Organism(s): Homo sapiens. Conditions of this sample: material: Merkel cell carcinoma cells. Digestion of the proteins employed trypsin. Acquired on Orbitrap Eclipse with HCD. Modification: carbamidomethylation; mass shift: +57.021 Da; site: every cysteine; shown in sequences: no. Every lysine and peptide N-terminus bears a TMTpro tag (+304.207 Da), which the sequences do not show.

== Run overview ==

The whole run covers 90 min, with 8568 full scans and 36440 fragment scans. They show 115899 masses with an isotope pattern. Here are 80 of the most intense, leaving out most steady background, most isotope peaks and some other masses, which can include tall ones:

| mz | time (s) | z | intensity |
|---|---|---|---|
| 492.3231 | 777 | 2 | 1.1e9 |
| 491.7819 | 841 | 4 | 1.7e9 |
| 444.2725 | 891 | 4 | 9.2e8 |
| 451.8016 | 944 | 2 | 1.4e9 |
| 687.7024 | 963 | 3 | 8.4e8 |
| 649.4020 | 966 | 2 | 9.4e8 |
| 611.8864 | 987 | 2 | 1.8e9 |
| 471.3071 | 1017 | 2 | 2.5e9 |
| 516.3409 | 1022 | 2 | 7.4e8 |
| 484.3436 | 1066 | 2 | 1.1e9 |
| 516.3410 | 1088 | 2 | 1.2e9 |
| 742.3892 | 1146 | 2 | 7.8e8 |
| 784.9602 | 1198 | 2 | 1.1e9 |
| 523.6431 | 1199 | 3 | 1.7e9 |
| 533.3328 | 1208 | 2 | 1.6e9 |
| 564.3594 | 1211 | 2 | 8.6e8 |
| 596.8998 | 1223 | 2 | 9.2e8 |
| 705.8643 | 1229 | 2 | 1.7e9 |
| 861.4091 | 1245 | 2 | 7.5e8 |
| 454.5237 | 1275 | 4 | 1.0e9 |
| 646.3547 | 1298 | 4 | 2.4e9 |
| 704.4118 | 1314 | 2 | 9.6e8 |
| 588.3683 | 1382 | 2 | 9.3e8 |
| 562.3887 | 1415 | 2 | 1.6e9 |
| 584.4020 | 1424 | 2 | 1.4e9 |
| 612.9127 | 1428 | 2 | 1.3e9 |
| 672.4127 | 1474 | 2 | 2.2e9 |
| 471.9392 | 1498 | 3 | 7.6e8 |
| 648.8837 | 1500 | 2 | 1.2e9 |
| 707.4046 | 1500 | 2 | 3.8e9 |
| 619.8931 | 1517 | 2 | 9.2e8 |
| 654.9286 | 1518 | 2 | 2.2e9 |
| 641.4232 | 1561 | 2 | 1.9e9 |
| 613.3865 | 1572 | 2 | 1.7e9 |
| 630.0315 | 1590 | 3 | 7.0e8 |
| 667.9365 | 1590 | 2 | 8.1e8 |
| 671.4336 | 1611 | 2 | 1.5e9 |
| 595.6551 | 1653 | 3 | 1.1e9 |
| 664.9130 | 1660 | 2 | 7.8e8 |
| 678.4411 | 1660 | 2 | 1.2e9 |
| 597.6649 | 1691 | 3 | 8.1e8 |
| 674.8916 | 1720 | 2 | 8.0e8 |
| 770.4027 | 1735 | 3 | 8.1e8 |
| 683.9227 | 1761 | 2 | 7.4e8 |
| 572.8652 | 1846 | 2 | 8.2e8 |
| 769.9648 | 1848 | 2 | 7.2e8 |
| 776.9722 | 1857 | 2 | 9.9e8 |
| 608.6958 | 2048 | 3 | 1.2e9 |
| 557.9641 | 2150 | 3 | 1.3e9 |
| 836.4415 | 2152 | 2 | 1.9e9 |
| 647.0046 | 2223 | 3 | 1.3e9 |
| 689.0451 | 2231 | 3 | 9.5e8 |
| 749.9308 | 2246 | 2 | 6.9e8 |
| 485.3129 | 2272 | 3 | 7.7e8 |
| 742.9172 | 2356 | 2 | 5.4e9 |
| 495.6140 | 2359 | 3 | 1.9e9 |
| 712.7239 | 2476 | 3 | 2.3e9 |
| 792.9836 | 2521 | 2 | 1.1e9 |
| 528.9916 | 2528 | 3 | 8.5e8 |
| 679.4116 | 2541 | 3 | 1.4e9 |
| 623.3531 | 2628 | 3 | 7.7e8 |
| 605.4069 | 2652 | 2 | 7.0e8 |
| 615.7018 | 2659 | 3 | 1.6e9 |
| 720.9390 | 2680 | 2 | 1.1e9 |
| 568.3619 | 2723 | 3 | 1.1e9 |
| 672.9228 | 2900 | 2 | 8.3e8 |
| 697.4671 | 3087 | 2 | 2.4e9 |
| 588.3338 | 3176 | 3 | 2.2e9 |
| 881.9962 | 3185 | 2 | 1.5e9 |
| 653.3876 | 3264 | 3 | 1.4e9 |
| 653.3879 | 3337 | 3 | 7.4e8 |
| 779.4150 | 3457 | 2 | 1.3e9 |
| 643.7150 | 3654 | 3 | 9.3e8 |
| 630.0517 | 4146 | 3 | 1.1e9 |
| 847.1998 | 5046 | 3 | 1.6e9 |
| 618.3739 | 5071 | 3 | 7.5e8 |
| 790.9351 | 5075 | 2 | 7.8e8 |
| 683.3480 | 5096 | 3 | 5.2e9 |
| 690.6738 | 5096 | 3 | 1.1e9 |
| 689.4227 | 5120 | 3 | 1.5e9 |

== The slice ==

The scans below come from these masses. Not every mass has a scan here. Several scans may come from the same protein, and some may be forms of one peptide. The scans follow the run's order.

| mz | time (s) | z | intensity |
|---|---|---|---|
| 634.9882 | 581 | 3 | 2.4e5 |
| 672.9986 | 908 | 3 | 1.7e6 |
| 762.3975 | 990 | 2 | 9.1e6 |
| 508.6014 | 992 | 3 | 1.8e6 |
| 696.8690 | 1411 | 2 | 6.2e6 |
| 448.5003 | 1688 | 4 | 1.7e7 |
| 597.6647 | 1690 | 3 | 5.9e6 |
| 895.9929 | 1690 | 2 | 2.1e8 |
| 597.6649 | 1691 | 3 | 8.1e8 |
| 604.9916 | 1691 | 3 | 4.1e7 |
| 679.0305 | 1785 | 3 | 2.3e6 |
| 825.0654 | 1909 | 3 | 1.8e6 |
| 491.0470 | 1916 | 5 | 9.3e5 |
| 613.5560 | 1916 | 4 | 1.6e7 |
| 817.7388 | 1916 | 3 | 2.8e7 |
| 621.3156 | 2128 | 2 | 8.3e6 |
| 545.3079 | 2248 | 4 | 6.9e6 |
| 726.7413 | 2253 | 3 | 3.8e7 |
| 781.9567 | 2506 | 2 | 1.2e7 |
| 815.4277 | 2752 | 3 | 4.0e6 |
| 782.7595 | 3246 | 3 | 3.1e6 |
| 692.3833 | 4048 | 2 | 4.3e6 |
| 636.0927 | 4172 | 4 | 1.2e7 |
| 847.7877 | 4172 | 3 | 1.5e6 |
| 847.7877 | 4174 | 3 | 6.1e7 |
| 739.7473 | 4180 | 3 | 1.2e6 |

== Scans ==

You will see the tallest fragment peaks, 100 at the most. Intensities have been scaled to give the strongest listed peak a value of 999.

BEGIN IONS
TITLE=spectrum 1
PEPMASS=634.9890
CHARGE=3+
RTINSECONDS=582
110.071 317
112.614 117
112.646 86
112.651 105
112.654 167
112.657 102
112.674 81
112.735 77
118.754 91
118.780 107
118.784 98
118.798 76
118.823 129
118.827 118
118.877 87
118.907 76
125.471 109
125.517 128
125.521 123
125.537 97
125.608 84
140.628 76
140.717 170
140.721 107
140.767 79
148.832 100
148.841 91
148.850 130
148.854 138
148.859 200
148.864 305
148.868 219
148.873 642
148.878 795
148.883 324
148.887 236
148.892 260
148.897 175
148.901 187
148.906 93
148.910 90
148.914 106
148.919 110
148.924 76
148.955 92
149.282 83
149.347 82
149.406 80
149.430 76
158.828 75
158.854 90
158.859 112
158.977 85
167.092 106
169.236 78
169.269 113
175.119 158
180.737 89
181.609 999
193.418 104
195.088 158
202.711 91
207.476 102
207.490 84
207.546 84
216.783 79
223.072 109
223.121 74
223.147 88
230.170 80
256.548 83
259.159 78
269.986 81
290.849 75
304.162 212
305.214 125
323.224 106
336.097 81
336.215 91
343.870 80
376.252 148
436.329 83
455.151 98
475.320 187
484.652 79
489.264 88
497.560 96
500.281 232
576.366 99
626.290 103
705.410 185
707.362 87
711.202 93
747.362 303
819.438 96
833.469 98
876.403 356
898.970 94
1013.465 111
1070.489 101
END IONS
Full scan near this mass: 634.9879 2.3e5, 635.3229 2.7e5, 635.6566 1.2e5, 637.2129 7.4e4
Rank 1: AVTEQGHELSNEER, confident, 99%
Peak identities: 876.403 is y7, 110.071 is immonium H, 747.362 is y6, 304.162 is y2, 475.320 is b2, 705.410 is b4, 175.119 is y1, 376.252 is b1, 305.214 is tag ion, 1013.465 is y8, 1070.489 is y9, 576.366 is b3, 833.469 is b5

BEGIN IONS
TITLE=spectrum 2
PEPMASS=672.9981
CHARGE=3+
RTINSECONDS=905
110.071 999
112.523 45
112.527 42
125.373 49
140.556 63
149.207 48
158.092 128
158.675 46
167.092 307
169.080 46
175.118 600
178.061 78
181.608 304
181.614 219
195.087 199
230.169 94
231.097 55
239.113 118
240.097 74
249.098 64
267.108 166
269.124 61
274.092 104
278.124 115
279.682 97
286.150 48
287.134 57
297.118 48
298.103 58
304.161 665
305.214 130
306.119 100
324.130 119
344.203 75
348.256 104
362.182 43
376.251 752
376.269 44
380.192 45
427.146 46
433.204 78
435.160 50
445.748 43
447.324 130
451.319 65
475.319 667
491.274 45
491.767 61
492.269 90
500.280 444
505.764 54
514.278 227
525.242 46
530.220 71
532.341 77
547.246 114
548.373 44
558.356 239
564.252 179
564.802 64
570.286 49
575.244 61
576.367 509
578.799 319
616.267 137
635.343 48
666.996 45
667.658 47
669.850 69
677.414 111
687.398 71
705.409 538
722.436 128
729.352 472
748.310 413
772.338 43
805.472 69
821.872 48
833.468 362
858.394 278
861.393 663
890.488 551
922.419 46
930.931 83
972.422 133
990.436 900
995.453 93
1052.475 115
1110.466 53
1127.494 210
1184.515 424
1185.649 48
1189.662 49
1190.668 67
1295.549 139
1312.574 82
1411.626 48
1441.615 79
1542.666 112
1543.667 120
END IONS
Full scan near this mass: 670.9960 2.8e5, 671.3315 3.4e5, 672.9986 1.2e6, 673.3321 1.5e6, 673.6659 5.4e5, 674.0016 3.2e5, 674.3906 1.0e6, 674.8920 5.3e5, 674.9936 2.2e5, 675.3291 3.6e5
Against scan 1, the neutral mass is about 114.03 Da heavier. Shared peaks include that scan's b1, b2, b3, b4 and b5. Shifted by that mass: that scan's y6 to 861.393 (y7 here), y7 to 990.436 (y8 here), y8 to 1127.494 (y9 here), y9 to 1184.515 (y10 here).
Rank 1: AVTEQGHELSNEERN, fairly confident, 90%
Peak identities: 110.071 is immonium H, 990.436 is y8, 376.251 is b1, 475.319 is b2, 861.393 is y7, 890.488 is b6, 705.409 is b4, 576.367 is b3, 1184.515 is y10, 748.310 is y6, 833.468 is b5, 578.799 is b8(2+), 167.092 is internal GH-28, 558.356 is b3-18, 514.278 is b7(2+), 1127.494 is y9, 195.087 is internal GH, 564.252 is y9(2+), 267.108 is internal HE, 1295.549 is y11-17, 972.422 is y8-18, 447.324 is a2, 305.214 is tag ion, 1543.667 is y13 isotope, 324.130 is internal GHE, 239.113 is internal HE-28, 547.246 is y4, 1542.666 is y13, 677.414 is a4, 348.256 is a1, 306.119 is internal GHE-18, 1312.574 is y11, 1441.615 is y12, 530.220 is y4-17, 687.398 is b4-18, 805.472 is a5, 669.850 is b10-18(2+), 249.098 is internal HE-18, 231.097 is internal TE, 505.764 is b7-17(2+), 1110.466 is y9-17, 570.286 is b8-17(2+), 635.343 is b9(2+), 286.150 is internal ER, 666.996 is precursor-18(3+), 380.192 is internal HEL, 548.373 is a3, 362.182 is internal HEL-18

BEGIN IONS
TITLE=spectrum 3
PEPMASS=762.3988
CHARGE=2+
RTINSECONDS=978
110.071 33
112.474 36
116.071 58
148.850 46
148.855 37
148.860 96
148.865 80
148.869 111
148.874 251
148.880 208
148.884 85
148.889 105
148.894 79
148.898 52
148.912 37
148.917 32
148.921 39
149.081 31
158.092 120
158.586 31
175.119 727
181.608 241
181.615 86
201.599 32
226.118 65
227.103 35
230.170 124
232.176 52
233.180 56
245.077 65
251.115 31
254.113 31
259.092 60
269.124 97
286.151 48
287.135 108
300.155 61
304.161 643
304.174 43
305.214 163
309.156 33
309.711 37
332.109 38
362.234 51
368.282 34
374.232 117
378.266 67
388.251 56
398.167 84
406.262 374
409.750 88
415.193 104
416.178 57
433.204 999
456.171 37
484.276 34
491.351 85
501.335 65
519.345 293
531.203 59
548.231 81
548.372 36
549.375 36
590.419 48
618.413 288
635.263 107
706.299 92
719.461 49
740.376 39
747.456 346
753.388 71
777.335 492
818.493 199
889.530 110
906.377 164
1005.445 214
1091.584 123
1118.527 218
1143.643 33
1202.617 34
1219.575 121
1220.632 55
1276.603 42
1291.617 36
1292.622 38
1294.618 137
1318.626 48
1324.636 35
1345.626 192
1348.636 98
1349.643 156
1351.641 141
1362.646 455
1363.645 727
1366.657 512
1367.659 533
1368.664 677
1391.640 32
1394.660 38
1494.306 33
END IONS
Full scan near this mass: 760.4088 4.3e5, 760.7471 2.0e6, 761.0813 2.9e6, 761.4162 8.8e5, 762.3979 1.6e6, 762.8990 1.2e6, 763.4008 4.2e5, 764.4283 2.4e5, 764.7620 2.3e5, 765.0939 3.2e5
Rank 1: TIVEAASDEER, confident, 99%
Peak identities: 433.204 is y3, 175.119 is y1, 304.161 is y2, 777.335 is y7, 406.262 is b1, 747.456 is b4, 519.345 is b2, 618.413 is b3, 1118.527 is y10, 1005.445 is y9, 818.493 is b5, 906.377 is y8, 305.214 is tag ion, 1091.584 is b8, 158.092 is y1-17, 889.530 is b6, 287.135 is y2-17, 635.263 is y5, 415.193 is y3-18, 706.299 is y6, 491.351 is a2, 548.231 is y4, 753.388 is precursor-18(2+), 378.266 is a1, 501.335 is b2-18, 245.077 is internal DE, 300.155 is internal VEA, 259.092 is internal EE, 531.203 is y4-17, 416.178 is y3-17, 1220.632 is b9, 719.461 is a4, 286.151 is y2-18, 590.419 is a3, 332.109 is internal SDE, 1202.617 is b9-18

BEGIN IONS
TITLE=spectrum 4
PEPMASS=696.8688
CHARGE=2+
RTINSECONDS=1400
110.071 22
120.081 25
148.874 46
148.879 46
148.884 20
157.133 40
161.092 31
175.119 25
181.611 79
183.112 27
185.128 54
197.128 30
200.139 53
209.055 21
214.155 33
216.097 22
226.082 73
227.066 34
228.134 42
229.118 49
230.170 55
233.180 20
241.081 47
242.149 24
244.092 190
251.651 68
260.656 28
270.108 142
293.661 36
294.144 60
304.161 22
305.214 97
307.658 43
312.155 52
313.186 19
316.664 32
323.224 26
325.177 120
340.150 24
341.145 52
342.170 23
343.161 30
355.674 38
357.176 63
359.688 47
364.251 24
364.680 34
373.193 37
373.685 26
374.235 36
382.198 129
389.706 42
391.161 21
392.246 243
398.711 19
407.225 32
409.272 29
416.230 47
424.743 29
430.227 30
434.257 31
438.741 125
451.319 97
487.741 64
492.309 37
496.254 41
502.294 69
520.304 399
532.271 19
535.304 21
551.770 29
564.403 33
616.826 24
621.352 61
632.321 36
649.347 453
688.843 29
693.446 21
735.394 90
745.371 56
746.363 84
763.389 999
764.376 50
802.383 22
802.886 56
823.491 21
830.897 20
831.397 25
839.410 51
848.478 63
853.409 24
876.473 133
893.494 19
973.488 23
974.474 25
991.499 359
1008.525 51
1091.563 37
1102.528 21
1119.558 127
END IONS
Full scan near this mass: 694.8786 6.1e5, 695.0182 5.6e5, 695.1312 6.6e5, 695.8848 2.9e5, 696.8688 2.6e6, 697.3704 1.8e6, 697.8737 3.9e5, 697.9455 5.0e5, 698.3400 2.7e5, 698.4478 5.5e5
Rank 1: SQENIDQLAA, confident, 99%
Peak identities: 763.389 is b4, 649.347 is b3, 520.304 is b2, 991.499 is b6, 392.246 is b1, 244.092 is internal EN, 876.473 is b5, 1119.558 is b7, 305.214 is tag ion, 735.394 is a4, 746.363 is b4-17, 226.082 is internal EN-18, 502.294 is b2-18, 848.478 is a5, 357.176 is internal ENI, 621.352 is a3, 745.371 is b4-18, 185.128 is internal LA, 200.139 is internal NI-28, 229.118 is internal ID, 228.134 is internal NI, 157.133 is internal LA-28, 1091.563 is a7, 492.309 is a2, 632.321 is b3-17, 214.155 is internal QL-28, 161.092 is y2, 343.161 is internal NID, 974.474 is b6-17, 364.251 is a1, 242.149 is internal QL, 973.488 is b6-18, 216.097 is internal EN-28, 1102.528 is b7-17, 313.186 is internal QLA

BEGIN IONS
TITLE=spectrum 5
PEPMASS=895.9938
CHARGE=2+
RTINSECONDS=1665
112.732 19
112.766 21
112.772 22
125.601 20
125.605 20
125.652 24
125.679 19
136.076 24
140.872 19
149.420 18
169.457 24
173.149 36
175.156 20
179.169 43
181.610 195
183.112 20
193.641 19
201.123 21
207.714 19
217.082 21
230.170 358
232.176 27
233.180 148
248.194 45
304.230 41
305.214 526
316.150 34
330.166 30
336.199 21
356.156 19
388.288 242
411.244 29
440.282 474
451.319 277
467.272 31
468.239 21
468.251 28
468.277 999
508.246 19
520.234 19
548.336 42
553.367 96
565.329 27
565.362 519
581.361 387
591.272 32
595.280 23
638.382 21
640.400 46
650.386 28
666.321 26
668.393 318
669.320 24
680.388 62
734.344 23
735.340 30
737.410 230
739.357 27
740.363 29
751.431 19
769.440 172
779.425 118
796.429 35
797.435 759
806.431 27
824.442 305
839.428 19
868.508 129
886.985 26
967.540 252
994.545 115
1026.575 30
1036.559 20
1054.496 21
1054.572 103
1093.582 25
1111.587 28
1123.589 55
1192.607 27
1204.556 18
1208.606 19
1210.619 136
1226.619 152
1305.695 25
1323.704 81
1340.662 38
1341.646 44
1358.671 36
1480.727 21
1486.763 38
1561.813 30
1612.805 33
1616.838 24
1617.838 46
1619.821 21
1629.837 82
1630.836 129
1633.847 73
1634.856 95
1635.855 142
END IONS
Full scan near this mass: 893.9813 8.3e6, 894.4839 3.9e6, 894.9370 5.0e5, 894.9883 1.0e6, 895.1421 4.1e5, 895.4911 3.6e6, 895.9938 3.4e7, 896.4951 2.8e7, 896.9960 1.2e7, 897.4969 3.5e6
Rank 1: YLSEVASGDNK, confident, 99%
Peak identities: 468.277 is b1, 797.435 is b4, 305.214 is tag ion, 565.362 is y2, 440.282 is a1, 581.361 is b2, 668.393 is b3, 824.442 is y5, 451.319 is y1, 967.540 is b6, 737.410 is y4, 769.440 is a4, 1226.619 is b9, 1210.619 is y9, 779.425 is b4-18, 994.545 is y7, 1054.572 is b7, 553.367 is a2, 1323.704 is y10, 680.388 is y3, 1123.589 is y8, 640.400 is a3, 548.336 is y2-17, 1340.662 is b10, 316.150 is internal SEV, 330.166 is internal LSE, 1026.575 is a7, 1111.587 is b8, 650.386 is b3-18, 1192.607 is y9-18, 806.431 is y5-18, 886.985 is precursor-18(2+), 1093.582 is b8-18, 1305.695 is y10-18, 136.076 is immonium Y, 201.123 is internal LS, 217.082 is internal SE, 1036.559 is b7-18, 183.112 is internal LS-18, 1208.606 is b9-18

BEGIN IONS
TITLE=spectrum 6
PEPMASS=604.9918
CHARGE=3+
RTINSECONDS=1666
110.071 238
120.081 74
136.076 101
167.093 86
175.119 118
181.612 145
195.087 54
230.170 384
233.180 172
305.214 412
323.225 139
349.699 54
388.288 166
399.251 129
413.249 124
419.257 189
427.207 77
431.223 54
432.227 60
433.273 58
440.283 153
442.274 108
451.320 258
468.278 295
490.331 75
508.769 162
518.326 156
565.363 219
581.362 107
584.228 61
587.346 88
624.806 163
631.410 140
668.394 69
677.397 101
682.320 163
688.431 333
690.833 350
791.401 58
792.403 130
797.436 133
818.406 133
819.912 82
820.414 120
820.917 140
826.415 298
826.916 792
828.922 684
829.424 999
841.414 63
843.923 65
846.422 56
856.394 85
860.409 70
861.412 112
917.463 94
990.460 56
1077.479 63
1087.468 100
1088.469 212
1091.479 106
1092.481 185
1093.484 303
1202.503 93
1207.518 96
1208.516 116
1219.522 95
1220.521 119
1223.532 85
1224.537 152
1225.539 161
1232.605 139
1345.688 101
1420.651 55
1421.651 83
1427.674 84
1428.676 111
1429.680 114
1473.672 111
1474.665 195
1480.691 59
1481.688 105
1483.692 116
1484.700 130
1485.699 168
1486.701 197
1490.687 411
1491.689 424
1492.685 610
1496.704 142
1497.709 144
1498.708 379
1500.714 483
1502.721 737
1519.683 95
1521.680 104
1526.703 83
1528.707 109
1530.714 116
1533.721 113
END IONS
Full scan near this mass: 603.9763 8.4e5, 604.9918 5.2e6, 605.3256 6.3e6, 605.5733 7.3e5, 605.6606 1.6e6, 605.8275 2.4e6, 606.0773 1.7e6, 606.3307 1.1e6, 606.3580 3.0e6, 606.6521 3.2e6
Rank 1: YLSEVASGDNK + a sodium ion in place of a proton (+21.982 Da) (site open), tentative, 40%
Peak identities: 305.214 is tag ion, 468.278 is b1, 451.320 is y1, 565.363 is y2, 508.769 is y7(2+), 440.283 is a1, 1232.605 is y9, 797.436 is b4, 581.362 is b2, 136.076 is immonium Y, 1345.688 is y10, 917.463 is y6, 668.394 is b3, 846.422 is y5

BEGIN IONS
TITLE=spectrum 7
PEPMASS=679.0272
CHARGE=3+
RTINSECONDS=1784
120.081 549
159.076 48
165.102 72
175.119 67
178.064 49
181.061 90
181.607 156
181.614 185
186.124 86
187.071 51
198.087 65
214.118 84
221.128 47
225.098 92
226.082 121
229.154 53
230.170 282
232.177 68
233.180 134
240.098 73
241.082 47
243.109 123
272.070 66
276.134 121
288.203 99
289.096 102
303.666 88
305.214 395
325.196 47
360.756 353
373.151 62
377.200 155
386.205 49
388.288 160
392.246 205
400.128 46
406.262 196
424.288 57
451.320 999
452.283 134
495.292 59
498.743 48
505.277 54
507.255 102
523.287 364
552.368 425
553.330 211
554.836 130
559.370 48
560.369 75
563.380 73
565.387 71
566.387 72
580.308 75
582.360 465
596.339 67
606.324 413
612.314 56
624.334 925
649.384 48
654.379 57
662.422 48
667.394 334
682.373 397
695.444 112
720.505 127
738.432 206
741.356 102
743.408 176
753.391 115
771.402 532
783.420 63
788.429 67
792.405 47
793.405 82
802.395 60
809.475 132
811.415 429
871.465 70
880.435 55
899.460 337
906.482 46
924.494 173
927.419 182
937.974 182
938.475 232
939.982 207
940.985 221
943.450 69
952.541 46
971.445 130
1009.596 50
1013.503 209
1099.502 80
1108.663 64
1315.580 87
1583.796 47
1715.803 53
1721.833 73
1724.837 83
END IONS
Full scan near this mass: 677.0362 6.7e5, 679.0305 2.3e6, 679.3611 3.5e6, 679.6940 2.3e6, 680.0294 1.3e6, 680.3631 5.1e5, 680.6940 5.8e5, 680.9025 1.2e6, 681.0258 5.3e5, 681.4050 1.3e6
Rank 1: FCEADVSSDLRK, fairly confident, 90%
Peak identities: 451.320 is y1, 120.081 is immonium F, 305.214 is tag ion, 360.756 is y3(2+), 927.419 is b5, 452.283 is b1, 554.836 is y7(2+), 720.505 is y3, 741.356 is b3, 1315.580 is b9, 1108.663 is y7, 424.288 is a1, 612.314 is b2, 1009.596 is y6, 1583.796 is y11, 792.405 is y11(2+)

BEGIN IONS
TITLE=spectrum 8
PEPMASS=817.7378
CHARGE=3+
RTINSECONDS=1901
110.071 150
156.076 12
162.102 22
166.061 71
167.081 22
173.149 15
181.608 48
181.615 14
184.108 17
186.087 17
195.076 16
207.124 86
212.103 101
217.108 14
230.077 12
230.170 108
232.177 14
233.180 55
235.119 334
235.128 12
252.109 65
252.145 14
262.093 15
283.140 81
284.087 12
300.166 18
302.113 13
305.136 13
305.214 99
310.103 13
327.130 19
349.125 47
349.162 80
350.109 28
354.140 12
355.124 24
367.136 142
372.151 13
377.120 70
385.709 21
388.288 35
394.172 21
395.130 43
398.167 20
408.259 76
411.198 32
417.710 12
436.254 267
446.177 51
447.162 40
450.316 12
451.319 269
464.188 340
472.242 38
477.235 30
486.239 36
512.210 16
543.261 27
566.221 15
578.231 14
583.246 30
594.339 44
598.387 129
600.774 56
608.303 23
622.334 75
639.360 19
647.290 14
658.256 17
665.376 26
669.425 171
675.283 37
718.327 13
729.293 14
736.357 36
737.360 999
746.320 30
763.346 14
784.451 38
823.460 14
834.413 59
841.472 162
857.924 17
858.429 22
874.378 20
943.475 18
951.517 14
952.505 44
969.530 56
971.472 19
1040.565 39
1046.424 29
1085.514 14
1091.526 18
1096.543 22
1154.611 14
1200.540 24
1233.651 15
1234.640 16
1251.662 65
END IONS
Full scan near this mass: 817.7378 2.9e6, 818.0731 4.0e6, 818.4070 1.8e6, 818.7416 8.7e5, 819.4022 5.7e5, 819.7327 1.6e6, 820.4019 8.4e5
Rank 1: MWDPHNDPNAQGDAFK, confident, 99%
Peak identities: 737.360 is b3, 464.188 is internal DPHN, 235.119 is internal PH, 451.319 is y1, 436.254 is b1, 669.425 is y3, 841.472 is y5, 110.071 is immonium H, 367.136 is internal HND, 598.387 is y2, 212.103 is internal PN, 305.214 is tag ion, 207.124 is internal PH-28, 283.140 is internal PNA, 349.162 is internal PHN, 408.259 is a1, 622.334 is b2, 1251.662 is y9, 252.109 is internal HN, 834.413 is b4, 969.530 is y6, 600.774 is b7(2+), 594.339 is a2, 952.505 is y6-17, 1040.565 is y7, 784.451 is y4, 675.283 is internal PHNDPN, 486.239 is b5(2+), 411.198 is internal PNAQ, 583.246 is internal PNAQGD, 477.235 is b5-18(2+), 543.261 is b6(2+), 1200.540 is b7, 858.429 is y13(2+) isotope, 398.167 is internal DPNA, 327.130 is internal NDP, 971.472 is b5, 943.475 is a5, 186.087 is internal NA, 184.108 is internal PN-28, 857.924 is y13(2+), 1234.640 is y9-17, 1233.651 is y9-18, 823.460 is y5-18, 1085.514 is b6, 1154.611 is y8, 951.517 is y6-18, 372.151 is internal AQGD, 302.113 is internal WD, 230.077 is internal ND

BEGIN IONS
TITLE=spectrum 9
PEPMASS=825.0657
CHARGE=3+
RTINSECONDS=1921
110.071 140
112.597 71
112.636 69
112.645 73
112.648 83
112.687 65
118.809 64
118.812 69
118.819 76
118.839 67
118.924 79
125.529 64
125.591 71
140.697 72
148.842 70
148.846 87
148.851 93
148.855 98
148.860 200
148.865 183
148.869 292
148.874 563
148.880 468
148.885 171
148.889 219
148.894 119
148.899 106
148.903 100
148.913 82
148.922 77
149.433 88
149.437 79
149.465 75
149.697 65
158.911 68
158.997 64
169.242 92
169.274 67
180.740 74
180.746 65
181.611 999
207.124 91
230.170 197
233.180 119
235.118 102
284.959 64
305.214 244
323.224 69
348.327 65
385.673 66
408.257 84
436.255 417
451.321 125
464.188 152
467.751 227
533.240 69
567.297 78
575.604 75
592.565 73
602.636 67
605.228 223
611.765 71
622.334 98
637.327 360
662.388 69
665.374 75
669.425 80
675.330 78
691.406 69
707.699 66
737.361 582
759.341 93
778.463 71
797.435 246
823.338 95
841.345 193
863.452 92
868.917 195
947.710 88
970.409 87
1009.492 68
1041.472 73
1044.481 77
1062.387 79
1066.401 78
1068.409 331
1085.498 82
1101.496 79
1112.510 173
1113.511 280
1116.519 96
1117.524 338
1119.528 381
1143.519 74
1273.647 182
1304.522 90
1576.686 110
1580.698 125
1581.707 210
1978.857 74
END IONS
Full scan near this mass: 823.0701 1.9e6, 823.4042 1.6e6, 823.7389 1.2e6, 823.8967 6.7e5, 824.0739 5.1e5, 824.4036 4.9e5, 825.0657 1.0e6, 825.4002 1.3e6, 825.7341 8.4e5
Relative to scan 8, this peptide measures about 21.98 Da heavier. Recurring here: scan 8's b1, b2, b3, y1 and y3. Shifted by that mass, divided by the ion's charge: that scan's y5 to 863.452, y9 to 1273.647, y13(2+) to 868.917.
Rank 1: MWDPHNDPNAQGDAFK plus a sodium ion in place of a proton (+21.982 Da), site not determined, fairly confident, 90%
Peak identities: 737.361 is b3, 436.255 is b1, 637.327 is y9(2+), 305.214 is tag ion, 868.917 is y13(2+), 1273.647 is y9, 110.071 is immonium H, 451.321 is y1, 622.334 is b2, 863.452 is y5, 408.257 is a1, 669.425 is y3

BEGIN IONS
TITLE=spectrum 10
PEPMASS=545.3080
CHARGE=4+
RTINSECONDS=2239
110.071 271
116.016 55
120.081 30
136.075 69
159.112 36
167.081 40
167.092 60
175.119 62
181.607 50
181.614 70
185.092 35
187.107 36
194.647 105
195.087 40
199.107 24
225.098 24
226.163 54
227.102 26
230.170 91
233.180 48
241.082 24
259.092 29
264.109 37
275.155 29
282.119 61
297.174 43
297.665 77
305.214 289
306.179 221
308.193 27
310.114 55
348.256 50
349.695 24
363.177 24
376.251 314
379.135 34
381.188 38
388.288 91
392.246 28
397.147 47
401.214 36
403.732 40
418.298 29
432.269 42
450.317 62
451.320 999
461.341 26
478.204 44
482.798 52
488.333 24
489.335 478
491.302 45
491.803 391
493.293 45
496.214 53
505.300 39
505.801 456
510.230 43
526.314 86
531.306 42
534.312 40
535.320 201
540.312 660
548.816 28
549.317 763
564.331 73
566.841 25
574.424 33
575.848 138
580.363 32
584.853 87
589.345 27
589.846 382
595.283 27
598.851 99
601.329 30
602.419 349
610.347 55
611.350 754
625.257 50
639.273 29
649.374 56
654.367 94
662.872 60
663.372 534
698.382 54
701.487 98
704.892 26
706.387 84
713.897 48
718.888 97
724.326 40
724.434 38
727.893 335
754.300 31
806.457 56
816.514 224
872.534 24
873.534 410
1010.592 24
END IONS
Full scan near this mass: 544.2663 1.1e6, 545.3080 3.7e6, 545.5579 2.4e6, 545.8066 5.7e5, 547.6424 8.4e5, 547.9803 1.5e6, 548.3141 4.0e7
Rank 1: AIIVDGHSVEELCK, confident, 99%
Peak identities: 451.320 is y1, 549.317 is b8(2+), 611.350 is y2, 540.312 is b8-18(2+), 663.372 is b10(2+), 489.335 is b2, 505.801 is b7(2+), 873.534 is b6, 589.846 is b9-18(2+), 602.419 is b3, 727.893 is b11(2+), 376.251 is b1, 305.214 is tag ion, 110.071 is immonium H, 816.514 is b5, 306.179 is y2(2+), 598.851 is b9(2+), 701.487 is b4, 718.888 is b11-18(2+), 654.367 is b10-18(2+), 297.665 is y2-17(2+), 282.119 is internal GHS, 167.092 is internal GH-28, 310.114 is internal DGH, 226.163 is y1(2+), 348.256 is a1, 397.147 is internal DGHS, 195.087 is internal GH, 381.188 is internal GHSV, 724.434 is y3, 264.109 is internal GHS-18, 159.112 is internal SV-28, 187.107 is internal SV, 574.424 is a3, 259.092 is internal EE, 461.341 is a2, 225.098 is internal HS, 241.082 is internal EE-18, 1010.592 is b7

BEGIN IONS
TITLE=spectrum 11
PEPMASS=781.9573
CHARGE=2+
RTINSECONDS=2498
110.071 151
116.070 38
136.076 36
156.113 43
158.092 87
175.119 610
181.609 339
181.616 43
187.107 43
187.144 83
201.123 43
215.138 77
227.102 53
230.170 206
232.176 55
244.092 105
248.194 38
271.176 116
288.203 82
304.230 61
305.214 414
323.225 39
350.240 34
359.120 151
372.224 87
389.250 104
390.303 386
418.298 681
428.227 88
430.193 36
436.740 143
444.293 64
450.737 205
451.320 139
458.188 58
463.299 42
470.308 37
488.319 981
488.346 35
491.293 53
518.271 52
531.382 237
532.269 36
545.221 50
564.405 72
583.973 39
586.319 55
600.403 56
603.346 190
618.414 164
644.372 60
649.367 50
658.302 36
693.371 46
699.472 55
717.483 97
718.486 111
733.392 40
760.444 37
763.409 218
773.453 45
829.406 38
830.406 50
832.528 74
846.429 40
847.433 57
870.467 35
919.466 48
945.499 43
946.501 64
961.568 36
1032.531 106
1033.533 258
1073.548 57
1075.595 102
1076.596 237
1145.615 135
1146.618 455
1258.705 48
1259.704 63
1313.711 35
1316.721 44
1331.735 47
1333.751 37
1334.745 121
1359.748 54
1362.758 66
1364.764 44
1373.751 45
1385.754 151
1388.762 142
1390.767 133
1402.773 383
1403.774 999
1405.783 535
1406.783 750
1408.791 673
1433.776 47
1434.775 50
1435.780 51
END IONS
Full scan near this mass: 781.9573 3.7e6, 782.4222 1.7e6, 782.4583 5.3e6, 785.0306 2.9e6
Rank 1: IISVNEDVTLR, confident, 99%
Peak identities: 488.319 is y4, 418.298 is b1, 175.119 is y1, 305.214 is tag ion, 390.303 is a1, 531.382 is b2, 603.346 is y5, 618.414 is b3, 359.120 is internal NED, 1145.615 is y10, 271.176 is y2-17, 1032.531 is y9, 389.250 is y3, 1075.595 is b7, 717.483 is b4, 372.224 is y3-17, 158.092 is y1-17, 288.203 is y2, 458.188 is internal VNED, 600.403 is b3-18, 586.319 is y5-17, 699.472 is b4-18, 945.499 is y8, 846.429 is y7, 829.406 is y7-17, 470.308 is y4-18, 430.193 is internal SVNE

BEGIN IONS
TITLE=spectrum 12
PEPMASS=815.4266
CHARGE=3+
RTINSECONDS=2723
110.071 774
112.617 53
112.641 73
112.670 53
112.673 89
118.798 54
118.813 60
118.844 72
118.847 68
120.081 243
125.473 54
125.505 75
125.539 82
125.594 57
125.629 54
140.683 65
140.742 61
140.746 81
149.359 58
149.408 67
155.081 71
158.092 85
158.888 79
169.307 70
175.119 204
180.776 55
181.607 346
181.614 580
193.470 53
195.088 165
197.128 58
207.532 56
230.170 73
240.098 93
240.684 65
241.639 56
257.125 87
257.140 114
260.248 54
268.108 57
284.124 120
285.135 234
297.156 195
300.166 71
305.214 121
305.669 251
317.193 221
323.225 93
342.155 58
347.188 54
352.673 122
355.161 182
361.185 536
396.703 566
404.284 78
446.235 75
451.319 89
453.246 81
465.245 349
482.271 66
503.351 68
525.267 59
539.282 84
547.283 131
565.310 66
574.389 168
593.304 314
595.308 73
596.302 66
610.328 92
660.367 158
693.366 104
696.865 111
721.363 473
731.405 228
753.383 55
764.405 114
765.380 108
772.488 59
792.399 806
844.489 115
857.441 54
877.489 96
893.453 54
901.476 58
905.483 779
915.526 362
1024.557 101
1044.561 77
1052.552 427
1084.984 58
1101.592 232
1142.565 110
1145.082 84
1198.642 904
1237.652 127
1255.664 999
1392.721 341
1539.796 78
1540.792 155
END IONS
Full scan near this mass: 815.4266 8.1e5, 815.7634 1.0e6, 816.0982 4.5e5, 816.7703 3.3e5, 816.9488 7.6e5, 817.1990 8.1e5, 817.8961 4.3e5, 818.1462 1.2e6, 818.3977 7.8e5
Rank 1: CQQALFHGPGEALALTEAAR, confident, 99%
Peak identities: 1255.664 is y13, 1198.642 is y12, 792.399 is b4, 905.483 is b5, 110.071 is immonium H, 721.363 is b3, 1052.552 is b6, 915.526 is y9, 465.245 is b1, 1392.721 is y14, 593.304 is b2, 120.081 is immonium F, 285.135 is internal FH, 1101.592 is y11, 731.405 is y7, 317.193 is y3, 175.119 is y1, 355.161 is internal PGEA, 195.088 is internal HG, 660.367 is y6, 547.283 is y5, 1237.652 is y13-18, 305.214 is tag ion, 284.124 is internal PGE, 844.489 is y8, 257.140 is internal FH-28, 764.405 is a4, 696.865 is y14(2+), 765.380 is b11(2+), 693.366 is a3, 1024.557 is a6, 877.489 is a5, 257.125 is internal QQ, 158.092 is y1-17, 539.282 is internal PGEALA, 1539.796 is y15, 1044.561 is y10, 446.235 is y4, 595.308 is b7(2+), 155.081 is internal GP, 300.166 is y3-17, 565.310 is a2, 342.155 is internal FHG, 857.441 is b13(2+)

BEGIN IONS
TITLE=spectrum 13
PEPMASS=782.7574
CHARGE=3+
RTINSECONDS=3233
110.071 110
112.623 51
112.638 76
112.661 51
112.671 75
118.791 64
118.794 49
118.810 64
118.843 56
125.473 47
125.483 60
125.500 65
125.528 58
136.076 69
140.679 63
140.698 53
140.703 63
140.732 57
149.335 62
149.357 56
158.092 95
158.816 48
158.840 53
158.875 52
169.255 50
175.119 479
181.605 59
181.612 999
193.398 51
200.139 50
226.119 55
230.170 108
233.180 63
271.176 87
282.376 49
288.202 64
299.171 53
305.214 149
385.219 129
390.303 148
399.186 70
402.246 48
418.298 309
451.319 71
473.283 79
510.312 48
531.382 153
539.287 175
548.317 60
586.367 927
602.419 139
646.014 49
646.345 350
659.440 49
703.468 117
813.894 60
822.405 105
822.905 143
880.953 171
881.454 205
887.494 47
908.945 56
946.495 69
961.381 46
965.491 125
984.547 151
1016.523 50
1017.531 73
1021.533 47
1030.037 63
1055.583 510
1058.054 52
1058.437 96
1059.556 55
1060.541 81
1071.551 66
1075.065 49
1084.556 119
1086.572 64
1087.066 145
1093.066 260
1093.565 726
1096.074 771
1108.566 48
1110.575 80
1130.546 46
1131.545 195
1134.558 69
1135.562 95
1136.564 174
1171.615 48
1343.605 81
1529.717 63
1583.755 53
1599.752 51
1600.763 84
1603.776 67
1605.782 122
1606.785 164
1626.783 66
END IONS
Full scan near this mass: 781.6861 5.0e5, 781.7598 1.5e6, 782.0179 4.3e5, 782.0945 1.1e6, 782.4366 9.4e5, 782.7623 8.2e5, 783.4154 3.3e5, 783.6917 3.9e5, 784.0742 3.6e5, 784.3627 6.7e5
Rank 1: ILATPPQEDAPSVDIANIR with a sodium ion in place of a proton (+21.982 Da); the site is not settled, fairly confident, 90%
Peak identities: 586.367 is y5, 1055.583 is y10, 175.119 is y1, 418.298 is b1, 531.382 is b2, 984.547 is y9, 305.214 is tag ion, 390.303 is a1, 822.905 is y15(2+) isotope, 602.419 is b3, 385.219 is y3-17, 703.468 is b4, 822.405 is y15(2+), 158.092 is y1-17, 271.176 is y2-17, 473.283 is y4, 399.186 is internal PSVD, 1626.783 is y15-17, 288.202 is y2, 1529.717 is y14-17, 813.894 is y15-17(2+), 299.171 is internal IAN, 402.246 is y3, 887.494 is y8

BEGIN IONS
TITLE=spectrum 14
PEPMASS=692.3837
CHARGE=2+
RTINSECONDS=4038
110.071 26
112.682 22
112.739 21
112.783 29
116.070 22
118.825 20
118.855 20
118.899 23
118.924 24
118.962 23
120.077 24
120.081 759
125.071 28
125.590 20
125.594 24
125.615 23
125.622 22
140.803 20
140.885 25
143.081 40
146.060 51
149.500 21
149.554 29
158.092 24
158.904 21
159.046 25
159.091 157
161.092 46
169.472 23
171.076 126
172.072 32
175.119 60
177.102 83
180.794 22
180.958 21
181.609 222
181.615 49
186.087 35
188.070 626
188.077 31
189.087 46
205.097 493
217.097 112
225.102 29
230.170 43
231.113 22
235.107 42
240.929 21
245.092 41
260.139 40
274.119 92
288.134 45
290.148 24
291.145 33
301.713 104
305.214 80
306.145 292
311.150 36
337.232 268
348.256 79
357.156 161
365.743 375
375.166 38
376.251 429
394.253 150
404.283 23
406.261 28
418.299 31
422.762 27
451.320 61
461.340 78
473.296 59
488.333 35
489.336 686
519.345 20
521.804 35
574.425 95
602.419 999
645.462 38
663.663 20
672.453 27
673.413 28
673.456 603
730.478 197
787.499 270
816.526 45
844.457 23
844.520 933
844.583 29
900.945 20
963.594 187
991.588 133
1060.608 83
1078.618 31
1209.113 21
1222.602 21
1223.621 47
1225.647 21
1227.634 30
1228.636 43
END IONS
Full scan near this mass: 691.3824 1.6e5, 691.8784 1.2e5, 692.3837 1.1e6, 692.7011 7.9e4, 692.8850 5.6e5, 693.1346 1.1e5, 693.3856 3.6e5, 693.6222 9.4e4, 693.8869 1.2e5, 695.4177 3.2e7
Rank 1: ALLAGGGFSTW, confident, 99%
Peak identities: 602.419 is b3, 844.520 is b7, 120.081 is immonium F, 489.336 is b2, 673.456 is b4, 205.097 is y1, 376.251 is b1, 306.145 is y2, 787.499 is b6, 730.478 is b5, 963.594 is a8, 159.091 is immonium W, 991.588 is b8, 171.076 is internal ST-18, 217.097 is internal FS-18, 574.425 is a3, 1060.608 is b9-18, 305.214 is tag ion, 348.256 is a1, 461.340 is a2, 189.087 is internal ST, 161.092 is internal ST-28, 288.134 is y2-18, 816.526 is a7, 235.107 is internal FS, 645.462 is a4, 375.166 is y3-18, 186.087 is internal AGG, 172.072 is internal GGG, 1078.618 is b9

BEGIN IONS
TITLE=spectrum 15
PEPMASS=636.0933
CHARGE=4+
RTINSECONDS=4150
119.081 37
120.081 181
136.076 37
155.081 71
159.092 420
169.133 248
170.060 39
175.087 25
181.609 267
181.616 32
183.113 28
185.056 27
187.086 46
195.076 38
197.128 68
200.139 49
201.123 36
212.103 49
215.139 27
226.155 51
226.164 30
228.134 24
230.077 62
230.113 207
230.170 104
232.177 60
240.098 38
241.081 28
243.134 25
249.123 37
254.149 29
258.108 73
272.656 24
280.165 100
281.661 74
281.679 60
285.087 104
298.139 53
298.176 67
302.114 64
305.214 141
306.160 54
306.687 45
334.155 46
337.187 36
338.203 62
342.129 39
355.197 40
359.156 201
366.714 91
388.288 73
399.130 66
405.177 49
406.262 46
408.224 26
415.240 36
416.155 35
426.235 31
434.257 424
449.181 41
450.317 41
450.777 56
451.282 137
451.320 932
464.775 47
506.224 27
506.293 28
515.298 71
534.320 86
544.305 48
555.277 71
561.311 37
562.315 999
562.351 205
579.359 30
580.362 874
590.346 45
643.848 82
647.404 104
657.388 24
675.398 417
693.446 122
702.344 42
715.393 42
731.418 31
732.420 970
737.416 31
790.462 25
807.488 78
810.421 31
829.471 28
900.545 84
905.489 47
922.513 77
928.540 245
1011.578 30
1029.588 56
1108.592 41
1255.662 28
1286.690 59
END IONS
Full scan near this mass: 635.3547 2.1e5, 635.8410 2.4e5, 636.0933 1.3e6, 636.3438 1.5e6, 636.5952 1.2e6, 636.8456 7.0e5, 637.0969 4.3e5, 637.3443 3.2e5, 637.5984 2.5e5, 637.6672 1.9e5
Rank 1: EQLGPVTQEFWDNLEK, confident, 99%
Peak identities: 562.315 is b2, 732.420 is b4, 451.320 is y1, 580.362 is y2, 434.257 is b1, 159.092 is immonium W, 675.398 is b3, 169.133 is internal PV-28, 928.540 is b6, 230.113 is internal TQ, 562.351 is y2-18, 359.156 is internal TQE, 120.081 is immonium F, 305.214 is tag ion, 693.446 is y3, 647.404 is a3, 280.165 is internal PVT-18, 534.320 is a2, 900.545 is a6, 807.488 is y4, 922.513 is y5, 258.108 is internal QE, 555.277 is internal PVTQE, 155.081 is internal GP, 197.128 is internal PV, 298.176 is internal PVT, 302.114 is internal WD, 230.077 is internal DN, 281.679 is y2-18(2+), 1286.690 is b9, 1029.588 is b7, 306.160 is internal FW-28, 405.177 is internal QEF, 212.103 is internal TQ-18, 200.139 is internal NL-28, 544.305 is b2-18, 406.262 is a1, 334.155 is internal FW, 702.344 is internal PVTQEF, 715.393 is b4-17, 1108.592 is y6, 449.181 is internal FWD, 355.197 is internal GPVT, 240.098 is internal QE-18, 201.123 is internal VT, 416.155 is internal WDN, 426.235 is internal PVTQ, 226.164 is y1(2+), 1011.578 is b7-18, 254.149 is internal GPV, 183.113 is internal VT-18, 1255.662 is y7, 829.471 is b5, 215.139 is internal LE-28, 506.224 is internal TQEF, 243.134 is internal LE, 790.462 is y4-17, 228.134 is internal NL, 657.388 is b3-18

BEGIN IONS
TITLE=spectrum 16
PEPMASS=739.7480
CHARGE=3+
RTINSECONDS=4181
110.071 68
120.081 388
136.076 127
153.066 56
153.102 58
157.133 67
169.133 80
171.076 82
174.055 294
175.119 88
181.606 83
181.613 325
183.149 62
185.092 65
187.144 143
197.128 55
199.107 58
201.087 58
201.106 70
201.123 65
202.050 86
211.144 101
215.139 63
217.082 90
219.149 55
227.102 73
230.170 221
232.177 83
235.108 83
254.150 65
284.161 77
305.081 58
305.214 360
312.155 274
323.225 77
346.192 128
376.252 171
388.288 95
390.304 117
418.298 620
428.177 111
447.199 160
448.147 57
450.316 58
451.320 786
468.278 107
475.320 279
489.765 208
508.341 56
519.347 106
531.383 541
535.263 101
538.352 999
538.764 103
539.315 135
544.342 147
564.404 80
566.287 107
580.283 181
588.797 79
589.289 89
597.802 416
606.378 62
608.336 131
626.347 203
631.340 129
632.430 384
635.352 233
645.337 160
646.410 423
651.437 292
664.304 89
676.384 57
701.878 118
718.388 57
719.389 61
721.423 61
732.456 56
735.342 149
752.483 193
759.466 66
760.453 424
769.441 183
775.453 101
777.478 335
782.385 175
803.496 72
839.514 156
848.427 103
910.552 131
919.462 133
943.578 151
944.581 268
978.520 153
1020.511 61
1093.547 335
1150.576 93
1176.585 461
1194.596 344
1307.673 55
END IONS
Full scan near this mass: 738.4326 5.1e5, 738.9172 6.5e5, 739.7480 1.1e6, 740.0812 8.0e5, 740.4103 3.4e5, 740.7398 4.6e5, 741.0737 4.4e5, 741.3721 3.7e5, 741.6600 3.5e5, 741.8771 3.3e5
Rank 1: LLDNW[+31.9898]DTLASTLSK, fairly confident, 90%
Peak identities: 538.352 is y2, 451.320 is y1, 418.298 is b1, 531.383 is b2, 1176.585 is b7-18, 760.453 is b4, 646.410 is b3, 305.214 is tag ion, 1194.596 is b7, 1093.547 is b6, 651.437 is y3, 752.483 is y4, 839.514 is y5, 978.520 is b5, 910.552 is y6, 390.304 is a1, 448.147 is internal DNW[+31.9898], 732.456 is a4, 1307.673 is b8

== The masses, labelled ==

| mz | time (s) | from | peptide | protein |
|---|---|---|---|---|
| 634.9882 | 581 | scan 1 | AVTEQGHELSNEER | YWHAB |
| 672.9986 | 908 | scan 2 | AVTEQGHELSNEERN | YWHAB |
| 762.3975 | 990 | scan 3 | TIVEAASDEER | HPF1 |
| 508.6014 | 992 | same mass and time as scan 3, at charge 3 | TIVEAASDEER | HPF1 |
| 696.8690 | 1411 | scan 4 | SQENIDQLAA | HPF1 |
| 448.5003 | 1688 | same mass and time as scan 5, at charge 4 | YLSEVASGDNK | YWHAB |
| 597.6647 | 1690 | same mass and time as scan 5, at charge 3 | YLSEVASGDNK | YWHAB |
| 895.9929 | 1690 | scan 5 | YLSEVASGDNK | YWHAB |
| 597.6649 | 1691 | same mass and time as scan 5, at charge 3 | YLSEVASGDNK | YWHAB |
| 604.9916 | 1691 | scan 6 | YLSEVASGDNK + a sodium ion in place of a proton (+21.982 Da) (site open) (only a guess) | YWHAB, if the peptide is right |
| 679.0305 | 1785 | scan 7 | FCEADVSSDLRK | HPF1 (or a close relative) |
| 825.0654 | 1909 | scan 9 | MWDPHNDPNAQGDAFK + a sodium ion in place of a proton (+21.982 Da) (site open) | SNRNP70 |
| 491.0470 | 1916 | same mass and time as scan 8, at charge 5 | MWDPHNDPNAQGDAFK | SNRNP70 |
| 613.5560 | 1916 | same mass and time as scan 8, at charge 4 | MWDPHNDPNAQGDAFK | SNRNP70 |
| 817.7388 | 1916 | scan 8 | MWDPHNDPNAQGDAFK | SNRNP70 |
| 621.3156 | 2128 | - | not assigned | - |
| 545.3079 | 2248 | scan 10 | AIIVDGHSVEELCK | TKT |
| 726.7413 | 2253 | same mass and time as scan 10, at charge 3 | AIIVDGHSVEELCK | TKT |
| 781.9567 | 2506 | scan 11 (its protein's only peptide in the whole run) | IISVNEDVTLR | TAMM41 (or a close relative) (rests on one peptide) |
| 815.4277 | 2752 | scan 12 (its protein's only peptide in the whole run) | CQQALFHGPGEALALTEAAR | F8A1 (rests on one peptide) |
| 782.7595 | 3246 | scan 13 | ILATPPQEDAPSVDIANIR with a sodium ion in place of a proton (+21.982 Da) (unlocalised) | TKT |
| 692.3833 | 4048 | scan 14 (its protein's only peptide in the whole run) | ALLAGGGFSTW | EXT2 (rests on one peptide) |
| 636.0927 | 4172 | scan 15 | EQLGPVTQEFWDNLEK | APOA1 of Bos taurus, a contaminant |
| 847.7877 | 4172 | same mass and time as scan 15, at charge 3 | EQLGPVTQEFWDNLEK | APOA1 of Bos taurus, a contaminant |
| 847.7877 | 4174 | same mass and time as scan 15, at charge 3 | EQLGPVTQEFWDNLEK | APOA1 of Bos taurus, a contaminant |
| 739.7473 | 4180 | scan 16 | LLDNW[+31.9898]DTLASTLSK | APOA1 of Bos taurus, a contaminant |

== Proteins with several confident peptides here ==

- Scans 1, 2 and 5: 3 peptides of 14-3-3 protein beta/alpha (YWHAB, P31946). These scans cover residues 30-44 and 130-140 of its 246 residues. Scan 6 may belong here too.
- Scans 3, 4 and 7: 3 peptides of Histone PARylation factor 1 (HPF1, Q9NWY4). These scans cover residues 28-39, 254-264 and 337-346 of its 346 residues. 1 of the peptides could also come from a close relative.
- Scans 10 and 13: 2 peptides of Transketolase (TKT, P29401). These scans cover residues 213-226 and 284-302 of its 623 residues.
- Scans 15 and 16: 2 peptides of Apolipoprotein A-I (APOA1, P15497, Bos taurus), a common contaminant. These scans cover residues 69-82 and 85-100 of its 265 residues.